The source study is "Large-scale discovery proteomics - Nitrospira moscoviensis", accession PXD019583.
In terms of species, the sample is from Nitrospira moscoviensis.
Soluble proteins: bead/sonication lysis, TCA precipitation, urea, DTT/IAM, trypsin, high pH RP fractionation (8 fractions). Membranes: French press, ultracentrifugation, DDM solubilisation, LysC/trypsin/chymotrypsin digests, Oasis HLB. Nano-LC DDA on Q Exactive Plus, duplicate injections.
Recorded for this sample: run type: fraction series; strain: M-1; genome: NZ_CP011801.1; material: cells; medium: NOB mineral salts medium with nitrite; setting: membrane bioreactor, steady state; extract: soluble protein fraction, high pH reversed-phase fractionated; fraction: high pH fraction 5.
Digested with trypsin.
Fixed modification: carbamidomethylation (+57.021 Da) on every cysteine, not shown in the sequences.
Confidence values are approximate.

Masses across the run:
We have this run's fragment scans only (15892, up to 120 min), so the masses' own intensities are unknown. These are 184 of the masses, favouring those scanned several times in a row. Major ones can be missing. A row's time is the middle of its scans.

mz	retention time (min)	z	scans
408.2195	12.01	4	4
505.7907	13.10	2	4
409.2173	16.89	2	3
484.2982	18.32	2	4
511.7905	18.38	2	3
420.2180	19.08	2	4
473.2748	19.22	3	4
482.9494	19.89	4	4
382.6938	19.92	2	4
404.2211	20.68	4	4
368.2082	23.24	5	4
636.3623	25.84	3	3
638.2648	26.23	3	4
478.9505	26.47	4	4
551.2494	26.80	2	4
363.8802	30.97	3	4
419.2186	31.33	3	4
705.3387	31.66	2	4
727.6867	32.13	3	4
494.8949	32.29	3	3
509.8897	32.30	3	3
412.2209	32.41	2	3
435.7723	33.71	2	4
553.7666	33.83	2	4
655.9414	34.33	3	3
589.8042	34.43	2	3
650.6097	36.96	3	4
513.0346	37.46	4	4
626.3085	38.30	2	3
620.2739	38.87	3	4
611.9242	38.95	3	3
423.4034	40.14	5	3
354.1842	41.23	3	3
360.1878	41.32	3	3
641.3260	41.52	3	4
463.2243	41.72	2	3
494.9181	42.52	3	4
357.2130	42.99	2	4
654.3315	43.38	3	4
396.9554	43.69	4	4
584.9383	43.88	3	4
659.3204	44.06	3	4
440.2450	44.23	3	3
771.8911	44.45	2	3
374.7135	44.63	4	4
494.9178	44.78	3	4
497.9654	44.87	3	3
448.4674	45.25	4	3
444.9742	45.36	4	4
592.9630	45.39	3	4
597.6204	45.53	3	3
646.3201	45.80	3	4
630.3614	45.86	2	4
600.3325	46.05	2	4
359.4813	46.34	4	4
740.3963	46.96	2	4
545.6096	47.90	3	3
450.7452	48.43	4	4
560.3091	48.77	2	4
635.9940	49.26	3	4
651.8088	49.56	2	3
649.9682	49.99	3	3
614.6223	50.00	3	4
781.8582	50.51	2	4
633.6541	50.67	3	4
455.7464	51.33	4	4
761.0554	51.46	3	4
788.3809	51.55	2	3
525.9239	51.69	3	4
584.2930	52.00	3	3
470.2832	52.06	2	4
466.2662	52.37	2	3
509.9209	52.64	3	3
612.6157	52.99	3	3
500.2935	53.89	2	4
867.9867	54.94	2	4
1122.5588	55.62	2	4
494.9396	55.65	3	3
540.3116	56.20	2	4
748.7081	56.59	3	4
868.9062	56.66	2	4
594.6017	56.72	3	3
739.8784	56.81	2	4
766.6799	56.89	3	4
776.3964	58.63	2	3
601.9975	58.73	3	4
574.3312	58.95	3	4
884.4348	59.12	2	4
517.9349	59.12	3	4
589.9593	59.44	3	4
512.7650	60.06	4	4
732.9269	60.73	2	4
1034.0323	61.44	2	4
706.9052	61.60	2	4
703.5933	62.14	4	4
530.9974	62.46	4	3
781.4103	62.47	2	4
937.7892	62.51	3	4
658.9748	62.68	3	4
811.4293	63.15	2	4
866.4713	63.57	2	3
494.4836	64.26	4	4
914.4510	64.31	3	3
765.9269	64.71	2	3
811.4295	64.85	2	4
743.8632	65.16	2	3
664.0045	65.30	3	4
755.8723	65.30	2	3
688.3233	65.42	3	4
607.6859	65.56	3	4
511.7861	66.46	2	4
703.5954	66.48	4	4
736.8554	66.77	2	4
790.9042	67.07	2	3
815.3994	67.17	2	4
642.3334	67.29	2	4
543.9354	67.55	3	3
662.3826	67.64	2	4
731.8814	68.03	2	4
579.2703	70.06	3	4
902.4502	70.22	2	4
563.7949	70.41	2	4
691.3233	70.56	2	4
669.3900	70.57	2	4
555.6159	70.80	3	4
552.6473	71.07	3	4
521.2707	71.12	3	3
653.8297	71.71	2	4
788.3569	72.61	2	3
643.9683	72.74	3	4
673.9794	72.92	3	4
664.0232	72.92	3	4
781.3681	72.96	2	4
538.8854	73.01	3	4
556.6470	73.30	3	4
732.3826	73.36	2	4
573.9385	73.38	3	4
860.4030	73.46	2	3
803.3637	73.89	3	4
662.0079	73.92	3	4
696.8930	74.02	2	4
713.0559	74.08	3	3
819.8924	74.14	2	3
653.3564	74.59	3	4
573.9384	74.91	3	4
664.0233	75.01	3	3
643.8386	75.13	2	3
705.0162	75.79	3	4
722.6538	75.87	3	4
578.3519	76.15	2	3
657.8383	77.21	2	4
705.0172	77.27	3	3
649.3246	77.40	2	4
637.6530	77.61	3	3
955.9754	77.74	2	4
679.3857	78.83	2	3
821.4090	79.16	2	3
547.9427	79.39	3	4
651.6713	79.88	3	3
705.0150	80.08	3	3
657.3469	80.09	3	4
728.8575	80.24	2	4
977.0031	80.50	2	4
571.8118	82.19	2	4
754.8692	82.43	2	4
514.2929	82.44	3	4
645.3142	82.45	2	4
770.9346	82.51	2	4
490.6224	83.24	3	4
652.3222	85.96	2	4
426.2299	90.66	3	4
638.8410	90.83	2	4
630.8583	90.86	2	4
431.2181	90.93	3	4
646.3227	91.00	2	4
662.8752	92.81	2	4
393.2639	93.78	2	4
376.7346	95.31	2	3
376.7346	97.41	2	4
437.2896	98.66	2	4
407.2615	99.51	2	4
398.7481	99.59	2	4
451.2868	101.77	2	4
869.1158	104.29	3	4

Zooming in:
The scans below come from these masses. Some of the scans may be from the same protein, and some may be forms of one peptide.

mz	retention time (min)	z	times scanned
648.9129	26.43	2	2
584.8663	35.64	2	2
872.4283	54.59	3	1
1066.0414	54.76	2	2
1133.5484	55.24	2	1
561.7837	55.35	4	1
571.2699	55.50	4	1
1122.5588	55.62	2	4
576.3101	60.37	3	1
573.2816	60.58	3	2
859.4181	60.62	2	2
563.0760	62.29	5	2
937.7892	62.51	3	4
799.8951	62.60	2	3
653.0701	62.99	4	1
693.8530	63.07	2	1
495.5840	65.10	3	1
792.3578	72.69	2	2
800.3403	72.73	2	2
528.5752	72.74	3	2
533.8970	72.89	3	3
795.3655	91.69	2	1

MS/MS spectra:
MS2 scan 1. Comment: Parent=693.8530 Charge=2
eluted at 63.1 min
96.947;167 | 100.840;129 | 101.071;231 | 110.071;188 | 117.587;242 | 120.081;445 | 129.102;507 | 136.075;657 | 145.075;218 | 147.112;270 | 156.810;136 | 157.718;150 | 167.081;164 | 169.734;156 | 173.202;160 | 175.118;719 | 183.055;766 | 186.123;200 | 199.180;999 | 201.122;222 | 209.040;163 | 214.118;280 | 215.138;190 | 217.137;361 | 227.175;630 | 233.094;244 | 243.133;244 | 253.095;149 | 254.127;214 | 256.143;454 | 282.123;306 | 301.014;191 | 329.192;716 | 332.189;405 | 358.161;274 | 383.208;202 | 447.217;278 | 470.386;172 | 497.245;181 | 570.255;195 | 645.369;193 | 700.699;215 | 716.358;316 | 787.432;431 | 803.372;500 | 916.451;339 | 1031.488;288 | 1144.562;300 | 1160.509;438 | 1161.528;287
Proposed sequence: LLEDLSCNLPGR (prob. 0.99)
From: Dihydrofolate synthase/folylpolyglutamate synthase (folC, A0A0K2GAG2)
Matched peaks:
175.12	y1
199.18	a2
227.18	b2
329.19	y3
358.16	int. LED
716.36	y6
803.37	y7
916.45	y8
1031.49	y9

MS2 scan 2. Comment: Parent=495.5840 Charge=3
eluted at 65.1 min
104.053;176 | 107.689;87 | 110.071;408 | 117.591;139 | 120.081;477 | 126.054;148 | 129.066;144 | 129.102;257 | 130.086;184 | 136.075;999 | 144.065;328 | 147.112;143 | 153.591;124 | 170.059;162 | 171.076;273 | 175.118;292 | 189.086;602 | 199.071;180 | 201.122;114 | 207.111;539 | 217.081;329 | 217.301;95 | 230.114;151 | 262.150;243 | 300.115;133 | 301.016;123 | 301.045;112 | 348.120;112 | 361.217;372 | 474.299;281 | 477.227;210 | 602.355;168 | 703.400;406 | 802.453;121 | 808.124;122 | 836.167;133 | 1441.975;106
Proposed sequence: AYTSEMVTQLVSR (prob. 0.99)
From: Uncharacterized protein (NITMOv2_1642, A0A088N9J8)
Matched peaks:
104.05	Imm-M
136.08	Imm-Y
175.12	y1
207.11	a2
262.15	y2
348.12	int. SEM
361.22	y3
474.30	y4
602.36	y5
703.40	y6

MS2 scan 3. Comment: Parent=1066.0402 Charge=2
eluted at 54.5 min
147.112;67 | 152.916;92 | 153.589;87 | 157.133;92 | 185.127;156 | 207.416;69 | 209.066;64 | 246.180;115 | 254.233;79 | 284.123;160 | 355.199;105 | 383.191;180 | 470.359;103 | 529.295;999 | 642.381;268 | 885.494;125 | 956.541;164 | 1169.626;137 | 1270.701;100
Proposed sequence: AIETNSGSTTGGVAGSVLPGEVK (prob. 0.90)
From: Uncharacterized protein (NITMOv2_1768, A0A0K2GB67)
Matched peaks:
147.11	y1
157.13	a2
185.13	b2
246.18	y2
284.12	int. PGE
383.19	int. PGEV
529.30	y5
642.38	y6
885.49	y9
956.54	y10
1270.70	y14

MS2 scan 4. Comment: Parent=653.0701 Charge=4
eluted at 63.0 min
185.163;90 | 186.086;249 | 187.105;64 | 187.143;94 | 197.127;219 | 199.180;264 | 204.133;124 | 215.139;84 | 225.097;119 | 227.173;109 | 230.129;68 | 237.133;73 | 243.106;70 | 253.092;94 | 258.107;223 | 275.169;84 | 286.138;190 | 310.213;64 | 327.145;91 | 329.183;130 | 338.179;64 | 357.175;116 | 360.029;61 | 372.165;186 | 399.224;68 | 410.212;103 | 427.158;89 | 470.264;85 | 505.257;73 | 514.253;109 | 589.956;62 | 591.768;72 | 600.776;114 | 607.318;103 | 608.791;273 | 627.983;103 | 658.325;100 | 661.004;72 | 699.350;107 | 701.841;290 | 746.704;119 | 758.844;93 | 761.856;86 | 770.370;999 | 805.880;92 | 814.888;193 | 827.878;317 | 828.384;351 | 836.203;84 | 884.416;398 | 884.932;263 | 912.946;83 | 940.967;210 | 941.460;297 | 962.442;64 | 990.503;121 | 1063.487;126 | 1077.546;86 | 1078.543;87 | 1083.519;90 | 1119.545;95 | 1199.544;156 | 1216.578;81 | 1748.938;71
Proposed sequence: NAWAADVIIDHSVPGNENRPNYR isolated at M+1 (prob. 0.90)
From: Plastocyanin-like domain-containing protein (NITMOv2_3660, A0A0K2GHG0)
Matched peaks:
186.09	b2
187.11	int. SV
197.13	int. VP
199.18	int. II-CO
225.10	int. HS
227.17	int. II
253.09	int. DH
258.11	int. AAD
286.14	int. ADV
338.18	y2
357.18	int. AADV
372.17	b3
399.22	int. ADVI
410.21	y6^2
589.96	y15^3
608.79	y10^2
658.33	y11^2
701.84	y12^2
761.86	y13-NH3^2
770.37	y13^2
827.88	y14^2
828.38	y14^2 isotope
884.42	y15^2
940.97	y16^2
941.46	y16^2 isotope
990.50	y17^2
1083.52	y19^2
1199.54	y10-NH3
1216.58	y10

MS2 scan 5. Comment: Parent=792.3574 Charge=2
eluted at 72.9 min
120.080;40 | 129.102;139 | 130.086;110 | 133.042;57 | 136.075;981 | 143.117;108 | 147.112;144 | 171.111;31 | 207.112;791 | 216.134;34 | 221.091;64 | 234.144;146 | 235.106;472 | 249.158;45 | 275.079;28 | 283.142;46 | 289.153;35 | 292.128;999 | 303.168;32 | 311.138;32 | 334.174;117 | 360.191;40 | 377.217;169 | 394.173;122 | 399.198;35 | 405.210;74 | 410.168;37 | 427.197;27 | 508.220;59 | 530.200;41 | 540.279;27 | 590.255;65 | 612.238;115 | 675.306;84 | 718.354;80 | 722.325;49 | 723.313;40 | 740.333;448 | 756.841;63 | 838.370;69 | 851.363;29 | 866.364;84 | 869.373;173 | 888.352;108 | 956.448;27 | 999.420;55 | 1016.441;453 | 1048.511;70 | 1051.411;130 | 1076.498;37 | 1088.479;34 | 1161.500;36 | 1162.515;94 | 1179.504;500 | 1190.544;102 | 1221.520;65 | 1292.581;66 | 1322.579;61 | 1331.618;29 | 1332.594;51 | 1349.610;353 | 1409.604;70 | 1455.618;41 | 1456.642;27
Proposed sequence: AYGLYFEPLNCSK with a sodium ion in place of a proton (+21.982 Da) (unlocalised) (prob. 0.90)
From: Peroxiredoxin (bcp2, A0A0K2GIB3)
Matched peaks:
120.08	Imm-F
129.10	y1-H2O
130.09	y1-NH3
133.04	Imm-C(cam)
136.08	Imm-Y
143.12	int. GL-CO
147.11	y1
171.11	int. GL
207.11	a2
216.13	y2-H2O
221.09	int. YG
234.14	y2
235.11	b2
275.08	int. NC
283.14	int. YF-CO
292.13	b3
311.14	int. YF
334.17	int. YGL
377.22	a4
394.17	y3
405.21	b4
508.22	y4
590.26	y9^2
675.31	y11^2
718.35	y6
756.84	y12^2
838.37	a7
851.36	y7-H2O
866.36	b7
869.37	y7
999.42	y8-NH3
1016.44	y8
1048.51	a9
1076.50	b9
1161.50	y9-H2O
1179.50	y9
1190.54	b10
1292.58	y10
1332.59	y11-NH3
1349.61	y11

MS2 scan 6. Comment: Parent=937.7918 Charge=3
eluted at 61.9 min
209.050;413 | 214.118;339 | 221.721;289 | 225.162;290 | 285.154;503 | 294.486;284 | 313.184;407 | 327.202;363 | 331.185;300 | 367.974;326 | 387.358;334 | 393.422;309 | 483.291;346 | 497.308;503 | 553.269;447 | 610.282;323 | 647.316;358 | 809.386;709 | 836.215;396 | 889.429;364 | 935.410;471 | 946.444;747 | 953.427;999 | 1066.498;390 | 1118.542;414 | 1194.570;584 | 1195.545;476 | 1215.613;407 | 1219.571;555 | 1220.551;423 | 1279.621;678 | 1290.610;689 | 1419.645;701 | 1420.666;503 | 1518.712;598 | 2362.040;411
Proposed sequence: TLNHGDDISLQVVEATTAHQQYGTGR (prob. 0.90)
From: Uncharacterized protein (NITMOv2_1768, A0A0K2GB67)
Matched peaks:
327.20	int. QVV
553.27	y5
610.28	y11^2
647.32	b12^2
809.39	y7
889.43	b17-NH3^2
935.41	b9-H2O
946.44	y8
953.43	b9
1066.50	b10
1118.54	y10
1194.57	b11
1219.57	y11
1290.61	y12
1419.65	y13
1518.71	y14

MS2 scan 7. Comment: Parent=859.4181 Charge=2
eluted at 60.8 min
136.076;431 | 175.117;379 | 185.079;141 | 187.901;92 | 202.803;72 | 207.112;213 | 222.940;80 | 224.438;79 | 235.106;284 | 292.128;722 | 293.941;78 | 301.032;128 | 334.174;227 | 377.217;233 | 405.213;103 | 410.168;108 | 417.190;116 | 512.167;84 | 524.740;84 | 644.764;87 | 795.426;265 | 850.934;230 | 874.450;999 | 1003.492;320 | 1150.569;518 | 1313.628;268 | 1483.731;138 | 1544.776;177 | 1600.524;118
Against scan 5, the neutral mass is about 134.12 Da heavier. Recurring here: scan 5's b2, b3 and b4. Shifted by that mass: scan 5's y7 to 1003.49 (y8 here), y8 to 1150.57 (y9 here), y9 to 1313.63 (y10 here), y11 to 1483.73 (y12 here).
Proposed sequence: AYGLYFEPLNCSKR (prob. 0.99)
From: Peroxiredoxin (bcp2, A0A0K2GIB3)
Matched peaks:
136.08	Imm-Y
175.12	y1
207.11	a2
235.11	b2
292.13	b3
334.17	int. YGL
377.22	a4
405.21	b4
874.45	y7
1003.49	y8
1150.57	y9
1313.63	y10
1483.73	y12

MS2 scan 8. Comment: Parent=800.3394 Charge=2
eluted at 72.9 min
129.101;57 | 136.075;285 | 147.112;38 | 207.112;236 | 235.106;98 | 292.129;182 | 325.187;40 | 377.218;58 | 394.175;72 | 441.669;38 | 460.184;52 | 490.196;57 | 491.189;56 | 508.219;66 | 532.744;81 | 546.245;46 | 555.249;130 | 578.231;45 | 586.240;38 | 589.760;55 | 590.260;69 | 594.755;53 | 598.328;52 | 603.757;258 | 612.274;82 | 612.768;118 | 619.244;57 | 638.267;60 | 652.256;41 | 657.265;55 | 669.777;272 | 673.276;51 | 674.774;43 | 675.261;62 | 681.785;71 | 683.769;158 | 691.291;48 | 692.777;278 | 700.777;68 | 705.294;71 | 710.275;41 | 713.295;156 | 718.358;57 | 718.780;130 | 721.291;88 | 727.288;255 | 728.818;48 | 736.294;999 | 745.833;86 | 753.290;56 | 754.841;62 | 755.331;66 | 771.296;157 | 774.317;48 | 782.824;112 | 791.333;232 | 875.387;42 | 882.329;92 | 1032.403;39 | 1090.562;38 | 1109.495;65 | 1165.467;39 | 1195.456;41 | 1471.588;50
Against scan 5, the neutral mass is about 15.96 Da heavier. Recurring here: that scan's b2, b3, y1, y3, y4 and y6. Moved by the same mass: that scan's b7 to 882.33, y8 to 1032.40, y9 to 1195.46.
Proposed sequence: AYGLYFEPLNCSK with a calcium ion in place of two protons (+37.947 Da) (unlocalised) (prob. 0.75)
From: Peroxiredoxin (bcp2, A0A0K2GIB3), if the peptide is right
Matched peaks:
129.10	y1-H2O
136.08	Imm-Y
147.11	y1
207.11	a2
235.11	b2
292.13	b3
325.19	int. PLN
394.18	y3
490.20	y4-H2O
491.19	y4-NH3
508.22	y4
674.77	y11-NH3^2
718.36	y6
791.33	p-H2O^2
882.33	b7
1032.40	y8
1195.46	y9

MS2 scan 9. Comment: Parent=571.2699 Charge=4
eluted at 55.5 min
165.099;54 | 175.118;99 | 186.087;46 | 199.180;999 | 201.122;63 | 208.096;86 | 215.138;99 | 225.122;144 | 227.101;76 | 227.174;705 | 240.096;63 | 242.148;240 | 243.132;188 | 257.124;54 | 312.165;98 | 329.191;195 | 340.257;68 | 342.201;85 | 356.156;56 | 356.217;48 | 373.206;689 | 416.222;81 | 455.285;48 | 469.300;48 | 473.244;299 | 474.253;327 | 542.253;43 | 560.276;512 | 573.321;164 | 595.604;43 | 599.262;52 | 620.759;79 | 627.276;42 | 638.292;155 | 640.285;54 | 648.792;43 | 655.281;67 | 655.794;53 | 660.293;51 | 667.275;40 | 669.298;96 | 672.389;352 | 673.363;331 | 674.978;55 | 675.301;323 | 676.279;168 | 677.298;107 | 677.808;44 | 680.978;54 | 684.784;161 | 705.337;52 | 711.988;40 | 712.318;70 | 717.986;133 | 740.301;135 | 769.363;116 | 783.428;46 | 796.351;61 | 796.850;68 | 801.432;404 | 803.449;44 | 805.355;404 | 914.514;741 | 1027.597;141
Proposed sequence: LQQGASGSSLGVGTGVGDISGSPGR with a calcium ion in place of two protons (+37.947 Da) (unlocalised) (prob. 0.40)
From: Uncharacterized protein (NITMOv2_1768, A0A0K2GB67), if the peptide is right
Matched peaks:
165.10	y3^2
175.12	y1
225.12	b2-NH3
242.15	b2
257.12	int. QGA
312.17	y3-NH3
329.19	y3
416.22	y4
473.24	y5
560.28	y6
599.26	y13^2
640.29	y14-NH3^2
648.79	y14^2
673.36	y7
677.30	y15^2
712.32	b8-NH3

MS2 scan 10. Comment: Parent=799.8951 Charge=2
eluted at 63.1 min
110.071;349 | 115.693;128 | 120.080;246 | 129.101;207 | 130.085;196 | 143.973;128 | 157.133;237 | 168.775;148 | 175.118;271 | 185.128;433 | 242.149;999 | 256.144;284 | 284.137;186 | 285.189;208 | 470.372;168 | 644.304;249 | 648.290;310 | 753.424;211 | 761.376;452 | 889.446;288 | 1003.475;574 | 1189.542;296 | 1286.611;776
Proposed sequence: ALGAPWNQLSEQER (prob. 0.99)
From: Putative ABC transporter, auxiliary component, ATP-dependent toluene efflux transporter (NITMOv2_0724, A0A0K2G898)
Matched peaks:
157.13	a2
175.12	y1
185.13	b2
242.15	b3
256.14	int. PW-CO
284.14	int. PW
648.29	y5
761.38	y6
1003.48	y8
1189.54	y9
1286.61	y10

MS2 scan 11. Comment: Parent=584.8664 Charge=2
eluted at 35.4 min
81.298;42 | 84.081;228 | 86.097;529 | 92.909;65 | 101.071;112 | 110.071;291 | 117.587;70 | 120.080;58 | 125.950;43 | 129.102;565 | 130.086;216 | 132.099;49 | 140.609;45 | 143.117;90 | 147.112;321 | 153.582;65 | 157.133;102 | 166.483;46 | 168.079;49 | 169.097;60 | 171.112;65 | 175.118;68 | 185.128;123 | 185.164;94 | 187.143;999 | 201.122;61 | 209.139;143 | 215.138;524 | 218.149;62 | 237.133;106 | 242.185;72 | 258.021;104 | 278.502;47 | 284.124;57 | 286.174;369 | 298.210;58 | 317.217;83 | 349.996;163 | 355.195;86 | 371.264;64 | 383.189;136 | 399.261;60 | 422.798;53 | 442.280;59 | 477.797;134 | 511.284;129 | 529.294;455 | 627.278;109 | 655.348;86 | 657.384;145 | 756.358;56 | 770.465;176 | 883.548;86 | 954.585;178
Proposed sequence: TLAIIKPDAVK (prob. 0.99)
From: Nucleoside diphosphate kinase (ndk, A0A0K2GCA5)
Matched peaks:
84.08	Imm-K-NH3
86.10	Imm-L/I
129.10	y1-H2O
130.09	y1-NH3
143.12	int. AV-CO
147.11	y1
157.13	int. LA-CO
171.11	int. AV
185.13	int. LA
187.14	a2
215.14	b2
242.19	int. IK
284.12	int. PDA
286.17	b3
298.21	int. LAI
317.22	y3
371.26	a4
383.19	int. PDAV
399.26	b4
442.28	y8^2
477.80	y9^2
511.28	y5-H2O
529.29	y5
657.38	y6
770.47	y7
883.55	y8
954.59	y9

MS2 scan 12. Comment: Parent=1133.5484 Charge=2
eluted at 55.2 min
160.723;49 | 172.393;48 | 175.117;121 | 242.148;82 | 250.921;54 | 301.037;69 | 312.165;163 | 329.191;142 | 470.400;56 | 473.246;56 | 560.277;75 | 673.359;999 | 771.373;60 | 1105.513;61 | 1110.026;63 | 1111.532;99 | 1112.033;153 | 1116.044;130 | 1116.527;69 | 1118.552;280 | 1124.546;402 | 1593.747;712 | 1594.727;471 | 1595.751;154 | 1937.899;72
Proposed sequence: LQQGASGSSLGVGTGVGDISGSPGR with a sodium ion in place of a proton (+21.982 Da) (unlocalised) (prob. 0.40)
From: Uncharacterized protein (NITMOv2_1768, A0A0K2GB67), if the peptide is right
Matched peaks:
175.12	y1
242.15	b2
312.17	y3-NH3
329.19	y3
473.25	y5
560.28	y6
673.36	y7
1124.55	y12
1593.75	b18
1937.90	b22

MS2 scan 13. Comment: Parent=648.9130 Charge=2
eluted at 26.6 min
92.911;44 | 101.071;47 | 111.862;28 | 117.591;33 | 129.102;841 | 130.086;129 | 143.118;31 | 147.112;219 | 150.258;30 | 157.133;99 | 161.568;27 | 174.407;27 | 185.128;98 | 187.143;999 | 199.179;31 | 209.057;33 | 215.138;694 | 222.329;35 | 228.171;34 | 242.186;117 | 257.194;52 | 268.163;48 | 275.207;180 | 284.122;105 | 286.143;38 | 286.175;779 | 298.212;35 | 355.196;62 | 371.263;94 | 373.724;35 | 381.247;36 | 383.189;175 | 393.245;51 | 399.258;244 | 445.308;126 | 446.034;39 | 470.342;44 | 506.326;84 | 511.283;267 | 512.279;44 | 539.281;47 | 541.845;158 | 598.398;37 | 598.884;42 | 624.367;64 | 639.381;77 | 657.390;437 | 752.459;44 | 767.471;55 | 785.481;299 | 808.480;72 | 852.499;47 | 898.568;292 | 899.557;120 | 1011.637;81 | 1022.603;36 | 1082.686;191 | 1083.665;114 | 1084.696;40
Compared with scan 11, the neutral mass is about 128.09 Da heavier. Recurring here: that scan's b2, b3, b4 and y1. Moved by the same mass, divided by the ion's charge: scan 11's y3 to 445.31 (y4 here), y5 to 657.39 (y6 here), y6 to 785.48 (y7 here), y7 to 898.57 (y8 here), y8^2 to 506.33 (y9^2 here).
Proposed sequence: TLAIIKPDAVKK (prob. 0.99)
From: Nucleoside diphosphate kinase (ndk, A0A0K2GCA5)
Matched peaks:
129.10	y1-H2O
130.09	y1-NH3
147.11	y1
157.13	int. LA-CO
185.13	int. LA
187.14	a2
215.14	b2
228.17	int. VK
242.19	int. IK
257.19	y2-H2O
268.16	b3-H2O
275.21	y2
284.12	int. PDA
286.18	b3
298.21	int. LAI
371.26	a4
381.25	b4-H2O
383.19	int. PDAV
393.25	y7^2
399.26	b4
445.31	y4
506.33	y9^2
511.28	int. PDAVK
541.85	y10^2
639.38	y6-H2O
657.39	y6
767.47	y7-H2O
785.48	y7
898.57	y8
1082.69	y10

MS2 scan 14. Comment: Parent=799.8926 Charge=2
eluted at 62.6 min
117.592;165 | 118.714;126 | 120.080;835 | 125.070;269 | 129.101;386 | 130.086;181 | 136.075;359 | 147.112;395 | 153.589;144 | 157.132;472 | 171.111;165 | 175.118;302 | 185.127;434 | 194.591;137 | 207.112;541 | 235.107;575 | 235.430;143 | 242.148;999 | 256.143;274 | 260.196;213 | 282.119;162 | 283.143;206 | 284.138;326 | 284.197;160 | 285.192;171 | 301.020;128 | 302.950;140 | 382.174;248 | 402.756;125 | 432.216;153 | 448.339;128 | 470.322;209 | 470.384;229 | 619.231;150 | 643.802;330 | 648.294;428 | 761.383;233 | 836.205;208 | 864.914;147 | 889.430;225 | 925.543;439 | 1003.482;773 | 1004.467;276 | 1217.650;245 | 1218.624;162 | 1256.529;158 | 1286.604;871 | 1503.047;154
The same precursor as scan 10 and at about the same time. Shared peaks include scan 10's b2, b3, y1, y5, y6, y8 and y10.
Proposed sequence: ALGAPWNQLSEQER (prob. 0.99)
From: Putative ABC transporter, auxiliary component, ATP-dependent toluene efflux transporter (NITMOv2_0724, A0A0K2G898)
Matched peaks:
157.13	a2
175.12	y1
185.13	b2
242.15	b3
432.22	y3
643.80	y10^2
648.29	y5
761.38	y6
889.43	y7
1003.48	y8
1286.60	y10

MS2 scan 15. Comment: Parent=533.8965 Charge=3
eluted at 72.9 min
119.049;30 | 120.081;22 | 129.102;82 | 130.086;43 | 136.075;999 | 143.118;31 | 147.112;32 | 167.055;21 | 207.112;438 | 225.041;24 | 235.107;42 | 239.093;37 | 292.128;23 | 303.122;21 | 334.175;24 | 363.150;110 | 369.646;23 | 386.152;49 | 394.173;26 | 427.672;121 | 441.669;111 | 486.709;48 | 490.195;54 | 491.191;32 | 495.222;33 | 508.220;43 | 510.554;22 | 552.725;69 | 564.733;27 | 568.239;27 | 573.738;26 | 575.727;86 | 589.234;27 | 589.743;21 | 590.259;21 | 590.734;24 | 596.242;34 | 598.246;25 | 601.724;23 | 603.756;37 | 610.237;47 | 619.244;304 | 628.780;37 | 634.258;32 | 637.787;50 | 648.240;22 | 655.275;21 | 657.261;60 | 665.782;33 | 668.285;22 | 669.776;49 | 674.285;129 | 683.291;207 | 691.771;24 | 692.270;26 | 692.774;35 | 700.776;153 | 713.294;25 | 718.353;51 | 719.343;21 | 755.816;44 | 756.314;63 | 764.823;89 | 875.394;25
Compared with scan 5, this peptide measures about 15.97 Da heavier. The peaks in common include that scan's b2, b3, y1, y3, y4 and y6. Shifted by that mass, divided by the ion's charge: scan 5's y9^2 to 598.25, y11^2 to 683.29, y12^2 to 764.82.
Proposed sequence: AYGLYFEPLNCSK, carrying a calcium ion in place of two protons (+37.947 Da) at an undetermined site (prob. 0.90)
From: Peroxiredoxin (bcp2, A0A0K2GIB3)
Matched peaks:
120.08	Imm-F
129.10	y1-H2O
130.09	y1-NH3
136.08	Imm-Y
147.11	y1
207.11	a2
235.11	b2
292.13	b3
334.18	int. YGL
394.17	y3
491.19	y4-NH3
508.22	y4
589.23	y9-H2O^2
598.25	y9^2
674.29	y11-H2O^2
683.29	y11^2
718.35	y6
755.82	y12-H2O^2
756.31	y12-NH3^2
764.82	y12^2

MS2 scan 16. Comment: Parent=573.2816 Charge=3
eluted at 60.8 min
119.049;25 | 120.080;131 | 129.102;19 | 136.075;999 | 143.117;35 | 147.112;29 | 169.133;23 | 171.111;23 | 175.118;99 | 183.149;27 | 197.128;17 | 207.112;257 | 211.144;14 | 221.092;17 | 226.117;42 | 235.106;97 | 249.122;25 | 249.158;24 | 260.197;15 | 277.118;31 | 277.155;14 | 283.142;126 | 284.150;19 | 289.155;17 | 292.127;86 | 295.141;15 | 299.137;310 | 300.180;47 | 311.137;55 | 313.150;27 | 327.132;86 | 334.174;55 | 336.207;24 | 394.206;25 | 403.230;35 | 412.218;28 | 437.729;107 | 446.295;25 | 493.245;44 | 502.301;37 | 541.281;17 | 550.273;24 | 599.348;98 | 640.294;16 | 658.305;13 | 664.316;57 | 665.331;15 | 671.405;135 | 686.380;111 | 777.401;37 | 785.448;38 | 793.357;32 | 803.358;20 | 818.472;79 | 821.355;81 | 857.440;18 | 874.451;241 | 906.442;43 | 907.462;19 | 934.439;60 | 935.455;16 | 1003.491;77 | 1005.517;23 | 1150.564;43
Same neutral mass as scan 7, in a different charge state and at about the same time. Shared peaks include scan 7's b2, b3, y1, y7, y8 and y9.
Proposed sequence: AYGLYFEPLNCSKR (prob. 0.99)
From: Peroxiredoxin (bcp2, A0A0K2GIB3)
Matched peaks:
120.08	Imm-F
136.08	Imm-Y
143.12	int. GL-CO
171.11	int. GL
175.12	y1
183.15	int. PL-CO
207.11	a2
211.14	int. PL
221.09	int. YG
235.11	b2
249.12	int. FE-CO
249.16	int. LY-CO
277.12	int. FE
277.16	int. LY
283.14	int. YF-CO
292.13	b3
311.14	int. YF
334.17	int. YGL
437.73	y7^2
493.25	y8-H2O^2
550.27	y4
664.32	y5
777.40	y6
874.45	y7
1003.49	y8
1150.56	y9

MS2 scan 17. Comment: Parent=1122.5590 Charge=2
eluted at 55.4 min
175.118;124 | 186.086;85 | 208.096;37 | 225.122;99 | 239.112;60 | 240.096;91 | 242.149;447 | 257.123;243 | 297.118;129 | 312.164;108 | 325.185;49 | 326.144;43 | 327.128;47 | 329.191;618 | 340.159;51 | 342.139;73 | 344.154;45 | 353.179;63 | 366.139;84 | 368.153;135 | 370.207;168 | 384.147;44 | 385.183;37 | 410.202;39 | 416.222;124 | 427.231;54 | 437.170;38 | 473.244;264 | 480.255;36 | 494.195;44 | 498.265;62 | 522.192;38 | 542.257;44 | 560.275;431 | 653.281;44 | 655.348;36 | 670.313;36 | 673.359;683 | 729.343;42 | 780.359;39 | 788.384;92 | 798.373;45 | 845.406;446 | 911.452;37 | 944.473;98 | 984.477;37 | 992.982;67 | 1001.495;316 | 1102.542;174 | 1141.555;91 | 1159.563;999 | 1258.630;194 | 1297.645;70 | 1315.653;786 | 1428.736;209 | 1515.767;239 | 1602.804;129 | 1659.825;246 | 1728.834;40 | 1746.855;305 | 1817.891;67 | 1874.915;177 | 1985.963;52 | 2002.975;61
Proposed sequence: LQQGASGSSLGVGTGVGDISGSPGR (prob. 0.99)
From: Uncharacterized protein (NITMOv2_1768, A0A0K2GB67)
Matched peaks:
175.12	y1
186.09	int. QG
225.12	b2-NH3
242.15	b2
257.12	int. QQ
312.16	y3-NH3
329.19	y3
344.15	int. QGAS
353.18	b3-NH3
370.21	b3
385.18	int. QQGA
410.20	b4-NH3
416.22	y4
427.23	b4
473.24	y5
480.26	b5-H2O
498.27	b5
560.28	y6
655.35	y7-H2O
673.36	y7
729.34	b8
788.38	y8
798.37	b9-H2O
845.41	y9
911.45	b10-H2O
944.47	y10
984.48	y11-NH3
992.98	y23-H2O^2
1001.50	y11
1102.54	y12
1141.56	y13-H2O
1159.56	y13
1258.63	y14
1297.65	y15-H2O
1315.65	y15
1428.74	y16
1515.77	y17
1602.80	y18
1659.83	y19
1728.83	y20-H2O
1746.86	y20
1817.89	y21
1874.92	y22
2002.98	y23

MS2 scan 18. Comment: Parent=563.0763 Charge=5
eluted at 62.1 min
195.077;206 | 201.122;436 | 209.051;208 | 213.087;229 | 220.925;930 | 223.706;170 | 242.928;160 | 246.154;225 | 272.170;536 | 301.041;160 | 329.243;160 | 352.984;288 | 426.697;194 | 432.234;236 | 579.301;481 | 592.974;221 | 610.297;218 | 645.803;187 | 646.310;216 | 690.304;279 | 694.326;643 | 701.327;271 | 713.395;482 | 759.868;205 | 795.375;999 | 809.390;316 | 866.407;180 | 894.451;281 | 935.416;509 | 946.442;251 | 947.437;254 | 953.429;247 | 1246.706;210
Same neutral mass as scan 6, at another charge and at about the same time. Shared peaks include scan 6's b9, y7, y8 and y11^2.
Proposed sequence: TLNHGDDISLQVVEATTAHQQYGTGR (prob. 0.90)
From: Uncharacterized protein (NITMOv2_1768, A0A0K2GB67)
Matched peaks:
610.30	y11^2
645.80	y12^2
646.31	y12^2 isotope
701.33	y13-H2O^2
759.87	y14^2
809.39	y7
866.41	b8
935.42	b9-H2O
946.44	y8
947.44	y8 isotope
953.43	b9

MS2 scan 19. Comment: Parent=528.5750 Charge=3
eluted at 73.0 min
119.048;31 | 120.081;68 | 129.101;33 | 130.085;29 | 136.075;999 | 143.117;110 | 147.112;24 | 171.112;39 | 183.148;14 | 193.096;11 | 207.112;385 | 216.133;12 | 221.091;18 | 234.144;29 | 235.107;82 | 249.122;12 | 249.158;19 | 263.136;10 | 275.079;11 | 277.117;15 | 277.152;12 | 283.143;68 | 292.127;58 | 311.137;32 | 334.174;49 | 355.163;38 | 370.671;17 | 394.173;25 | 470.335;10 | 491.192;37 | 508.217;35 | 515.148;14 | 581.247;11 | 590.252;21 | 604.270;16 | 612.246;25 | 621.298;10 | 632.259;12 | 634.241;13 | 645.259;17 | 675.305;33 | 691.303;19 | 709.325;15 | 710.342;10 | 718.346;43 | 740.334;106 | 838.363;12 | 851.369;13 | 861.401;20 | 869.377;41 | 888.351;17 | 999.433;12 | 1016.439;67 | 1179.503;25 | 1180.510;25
The same neutral mass as scan 5, at another charge and at about the same time. The peaks in common include that scan's y3, y4, y6, y7, y8, y9, y9^2 and y11^2.
Proposed sequence: AYGLYFEPLNCSK, carrying a sodium ion in place of a proton (+21.982 Da) at an undetermined site (prob. 0.90)
From: Peroxiredoxin (bcp2, A0A0K2GIB3)
Matched peaks:
120.08	Imm-F
129.10	y1-H2O
130.09	y1-NH3
136.08	Imm-Y
143.12	int. GL-CO
147.11	y1
171.11	int. GL
193.10	int. YG-CO
207.11	a2
216.13	y2-H2O
221.09	int. YG
234.14	y2
235.11	b2
249.16	int. LY-CO
275.08	int. NC
277.15	int. LY
283.14	int. YF-CO
292.13	b3
311.14	int. YF
334.17	int. YGL
394.17	y3
491.19	y4-NH3
508.22	y4
581.25	y9-H2O^2
590.25	y9^2
604.27	y5-NH3
621.30	y5
675.31	y11^2
718.35	y6
851.37	y7-H2O
869.38	y7
1016.44	y8
1179.50	y9
1180.51	y9 isotope

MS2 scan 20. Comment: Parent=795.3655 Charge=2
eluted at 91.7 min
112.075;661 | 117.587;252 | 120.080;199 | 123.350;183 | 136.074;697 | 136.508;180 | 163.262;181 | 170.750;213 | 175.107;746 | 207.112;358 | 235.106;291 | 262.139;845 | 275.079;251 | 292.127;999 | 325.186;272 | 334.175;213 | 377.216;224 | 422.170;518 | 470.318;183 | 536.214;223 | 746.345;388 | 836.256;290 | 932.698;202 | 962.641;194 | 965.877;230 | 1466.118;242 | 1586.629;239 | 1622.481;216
Compared with scan 7, this peptide measures about 128.11 Da lighter. The peaks in common include scan 7's b2 and b3. Moved by the same mass: that scan's y7 to 746.35 (y6 here).
Proposed sequence: AYGLYFEPLNCSK(+27.99) (prob. 0.90)
From: Peroxiredoxin (bcp2, A0A0K2GIB3)
Matched peaks:
120.08	Imm-F
136.07	Imm-Y
175.11	y1
207.11	a2
235.11	b2
262.14	y2
275.08	int. NC
292.13	b3
325.19	int. PLN
334.18	int. YGL
422.17	y3
536.21	y4
746.35	y6

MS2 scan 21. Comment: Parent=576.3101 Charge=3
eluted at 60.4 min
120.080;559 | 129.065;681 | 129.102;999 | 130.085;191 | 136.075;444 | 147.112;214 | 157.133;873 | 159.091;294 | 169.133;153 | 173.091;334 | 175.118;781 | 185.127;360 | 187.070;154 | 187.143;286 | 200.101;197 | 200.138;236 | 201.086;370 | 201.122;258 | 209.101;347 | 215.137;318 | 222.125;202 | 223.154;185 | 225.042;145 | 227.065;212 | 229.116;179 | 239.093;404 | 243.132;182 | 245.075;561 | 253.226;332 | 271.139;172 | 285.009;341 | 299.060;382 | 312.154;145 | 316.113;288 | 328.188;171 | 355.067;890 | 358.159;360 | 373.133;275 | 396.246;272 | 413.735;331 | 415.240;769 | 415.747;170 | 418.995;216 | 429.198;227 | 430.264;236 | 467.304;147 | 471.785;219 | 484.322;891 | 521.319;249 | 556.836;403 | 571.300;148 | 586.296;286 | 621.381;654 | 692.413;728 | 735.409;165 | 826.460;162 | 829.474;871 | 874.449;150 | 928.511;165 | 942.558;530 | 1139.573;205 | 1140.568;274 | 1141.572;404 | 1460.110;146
Proposed sequence: GAEDIEAVIHAHPLVR (prob. 0.99)
From: Iron-containing redox enzyme family protein (NITMOv2_2372, A0A0K2GDV4)
Matched peaks:
129.07	b2
175.12	y1
316.11	int. AED
358.16	int. EDI
373.13	b4
415.24	y7^2
429.20	int. AEDI
471.79	y8^2
484.32	y4
521.32	y9^2
556.84	y10^2
621.38	y5
692.41	y6
735.41	y13^2
829.47	y7
942.56	y8

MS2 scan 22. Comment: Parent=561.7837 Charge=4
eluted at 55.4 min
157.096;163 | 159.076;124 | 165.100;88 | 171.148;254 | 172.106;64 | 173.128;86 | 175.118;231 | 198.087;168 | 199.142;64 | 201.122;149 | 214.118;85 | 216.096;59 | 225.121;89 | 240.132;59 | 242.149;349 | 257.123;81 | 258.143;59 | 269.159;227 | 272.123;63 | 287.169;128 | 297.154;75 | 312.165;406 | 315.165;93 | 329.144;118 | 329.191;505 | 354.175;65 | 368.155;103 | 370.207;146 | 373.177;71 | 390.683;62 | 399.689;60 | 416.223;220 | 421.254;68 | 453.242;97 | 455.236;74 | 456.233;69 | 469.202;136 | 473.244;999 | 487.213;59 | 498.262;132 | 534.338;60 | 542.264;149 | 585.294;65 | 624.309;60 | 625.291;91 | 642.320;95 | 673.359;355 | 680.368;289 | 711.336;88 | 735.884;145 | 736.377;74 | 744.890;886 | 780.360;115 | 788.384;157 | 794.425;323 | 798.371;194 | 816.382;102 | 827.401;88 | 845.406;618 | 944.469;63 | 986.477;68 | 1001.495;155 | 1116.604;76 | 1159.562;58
Same neutral mass as scan 17, at another charge and at about the same time. Shared peaks include scan 17's y4, y5, y7, y8, y9, y10, y11 and y13.
Proposed sequence: LQQGASGSSLGVGTGVGDISGSPGR (prob. 0.99)
From: Uncharacterized protein (NITMOv2_1768, A0A0K2GB67)
Matched peaks:
157.10	int. GV
159.08	int. AS
165.10	y3^2
173.13	int. SL-CO
175.12	y1
198.09	int. GAS-H2O
201.12	int. SL
214.12	int. GVG
216.10	int. GAS
225.12	b2-NH3
240.13	int. SLG-H2O
242.15	b2
257.12	int. QQ
258.14	int. SLG
272.12	int. VGD
312.17	y3-NH3
315.17	int. GVGT
329.14	int. GVGD
329.19	y3
370.21	b3
416.22	y4
455.24	y5-H2O
473.24	y5
498.26	b5
542.26	y6-H2O
585.29	b6
624.31	b7-H2O
625.29	b7-NH3
642.32	b7
673.36	y7
711.34	b8-H2O
788.38	y8
798.37	b9-H2O
816.38	b9
827.40	y9-H2O
845.41	y9
944.47	y10
986.48	b11
1001.50	y11
1159.56	y13

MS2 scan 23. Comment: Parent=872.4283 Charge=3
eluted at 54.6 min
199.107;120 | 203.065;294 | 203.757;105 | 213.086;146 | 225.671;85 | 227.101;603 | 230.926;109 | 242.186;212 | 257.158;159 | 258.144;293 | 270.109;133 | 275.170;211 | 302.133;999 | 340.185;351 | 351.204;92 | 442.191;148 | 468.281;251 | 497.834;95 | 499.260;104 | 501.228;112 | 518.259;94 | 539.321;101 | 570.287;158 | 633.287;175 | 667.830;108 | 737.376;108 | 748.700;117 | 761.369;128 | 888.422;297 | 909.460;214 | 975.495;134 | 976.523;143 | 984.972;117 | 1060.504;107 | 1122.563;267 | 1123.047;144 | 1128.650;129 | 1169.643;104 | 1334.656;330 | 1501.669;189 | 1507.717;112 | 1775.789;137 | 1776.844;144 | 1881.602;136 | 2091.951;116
Proposed sequence: SDVAPEIKPGDTAPDFTLKDQDQK (prob. 0.90)
From: Peroxiredoxin (bcp2, A0A0K2GIB3)
Matched peaks:
199.11	int. PE-CO
203.07	b2
213.09	int. PD
227.10	int. PE
242.19	int. IK
257.16	y2-H2O
258.14	y2-NH3
270.11	int. PGD
275.17	y2
302.13	b3
340.19	int. PEI
442.19	int. PGDTA
468.28	int. PEIK
501.23	y4-NH3
518.26	y4
633.29	y5
667.83	y11^2
761.37	y6
888.42	y16^2
975.50	y8
976.52	b10-H2O
1122.56	y9
1334.66	y11

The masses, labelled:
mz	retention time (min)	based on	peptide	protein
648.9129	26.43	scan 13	TLAIIKPDAVKK	ndk
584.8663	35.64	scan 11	TLAIIKPDAVK	ndk
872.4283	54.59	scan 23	SDVAPEIKPGDTAPDFTLKDQDQK	bcp2
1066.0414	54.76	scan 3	AIETNSGSTTGGVAGSVLPGEVK	Uncharacterized protein (A0A0K2GB67)
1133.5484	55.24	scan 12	LQQGASGSSLGVGTGVGDISGSPGR and a sodium ion in place of a proton (+21.982 Da), position not fixed by the fragments (only a guess)	Uncharacterized protein (A0A0K2GB67), if the peptide is right
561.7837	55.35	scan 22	LQQGASGSSLGVGTGVGDISGSPGR	Uncharacterized protein (A0A0K2GB67)
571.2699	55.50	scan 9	LQQGASGSSLGVGTGVGDISGSPGR and a calcium ion in place of two protons (+37.947 Da), position not fixed by the fragments (only a guess)	Uncharacterized protein (A0A0K2GB67), if the peptide is right
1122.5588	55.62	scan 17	LQQGASGSSLGVGTGVGDISGSPGR	Uncharacterized protein (A0A0K2GB67)
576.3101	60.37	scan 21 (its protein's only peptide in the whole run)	GAEDIEAVIHAHPLVR	Iron-containing redox enzyme family protein (A0A0K2GDV4) (rests on one peptide)
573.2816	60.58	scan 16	AYGLYFEPLNCSKR	bcp2
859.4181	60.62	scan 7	AYGLYFEPLNCSKR	bcp2
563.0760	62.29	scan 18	TLNHGDDISLQVVEATTAHQQYGTGR	Uncharacterized protein (A0A0K2GB67)
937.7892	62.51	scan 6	TLNHGDDISLQVVEATTAHQQYGTGR	Uncharacterized protein (A0A0K2GB67)
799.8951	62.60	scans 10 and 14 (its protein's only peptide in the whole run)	ALGAPWNQLSEQER	Putative ABC transporter, auxiliary component, ATP-dependent toluene efflux transporter (A0A0K2G898) (rests on one peptide)
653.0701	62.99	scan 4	NAWAADVIIDHSVPGNENRPNYR isolated at M+1	Plastocyanin-like domain-containing protein (A0A0K2GHG0)
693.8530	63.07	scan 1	LLEDLSCNLPGR	folC
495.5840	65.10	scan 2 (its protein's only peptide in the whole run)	AYTSEMVTQLVSR	Uncharacterized protein (A0A088N9J8) (rests on one peptide)
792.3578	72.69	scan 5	AYGLYFEPLNCSK plus a sodium ion in place of a proton (+21.982 Da), site not determined	bcp2
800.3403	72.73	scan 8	AYGLYFEPLNCSK and a calcium ion in place of two protons (+37.947 Da), position not fixed by the fragments (uncertain)	bcp2, if the peptide is right
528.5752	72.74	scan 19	AYGLYFEPLNCSK + a sodium ion in place of a proton (+21.982 Da) (site open)	bcp2
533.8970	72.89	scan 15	AYGLYFEPLNCSK + a calcium ion in place of two protons (+37.947 Da) (site open)	bcp2
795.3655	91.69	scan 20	AYGLYFEPLNCSK(+27.99)	bcp2

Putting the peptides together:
- Scans 3, 6, 17, 18 and 22: 3 peptides of Uncharacterized protein (NITMOv2_1768, A0A0K2GB67). These scans cover residues 26-50, 120-145 and 177-199 of its 248 residues. Scans 9 and 12 may belong here too.
- Scans 5, 7, 15, 16, 19, 20 and 23: 3 peptides of Peroxiredoxin (bcp2, A0A0K2GIB3). These scans cover residues 2-25 and 107-120 of its 156 residues. Scan 8 may belong here too.
- Scans 11 and 13: 2 peptides of Nucleoside diphosphate kinase (ndk, A0A0K2GCA5). These scans cover residues 5-16 of its 139 residues.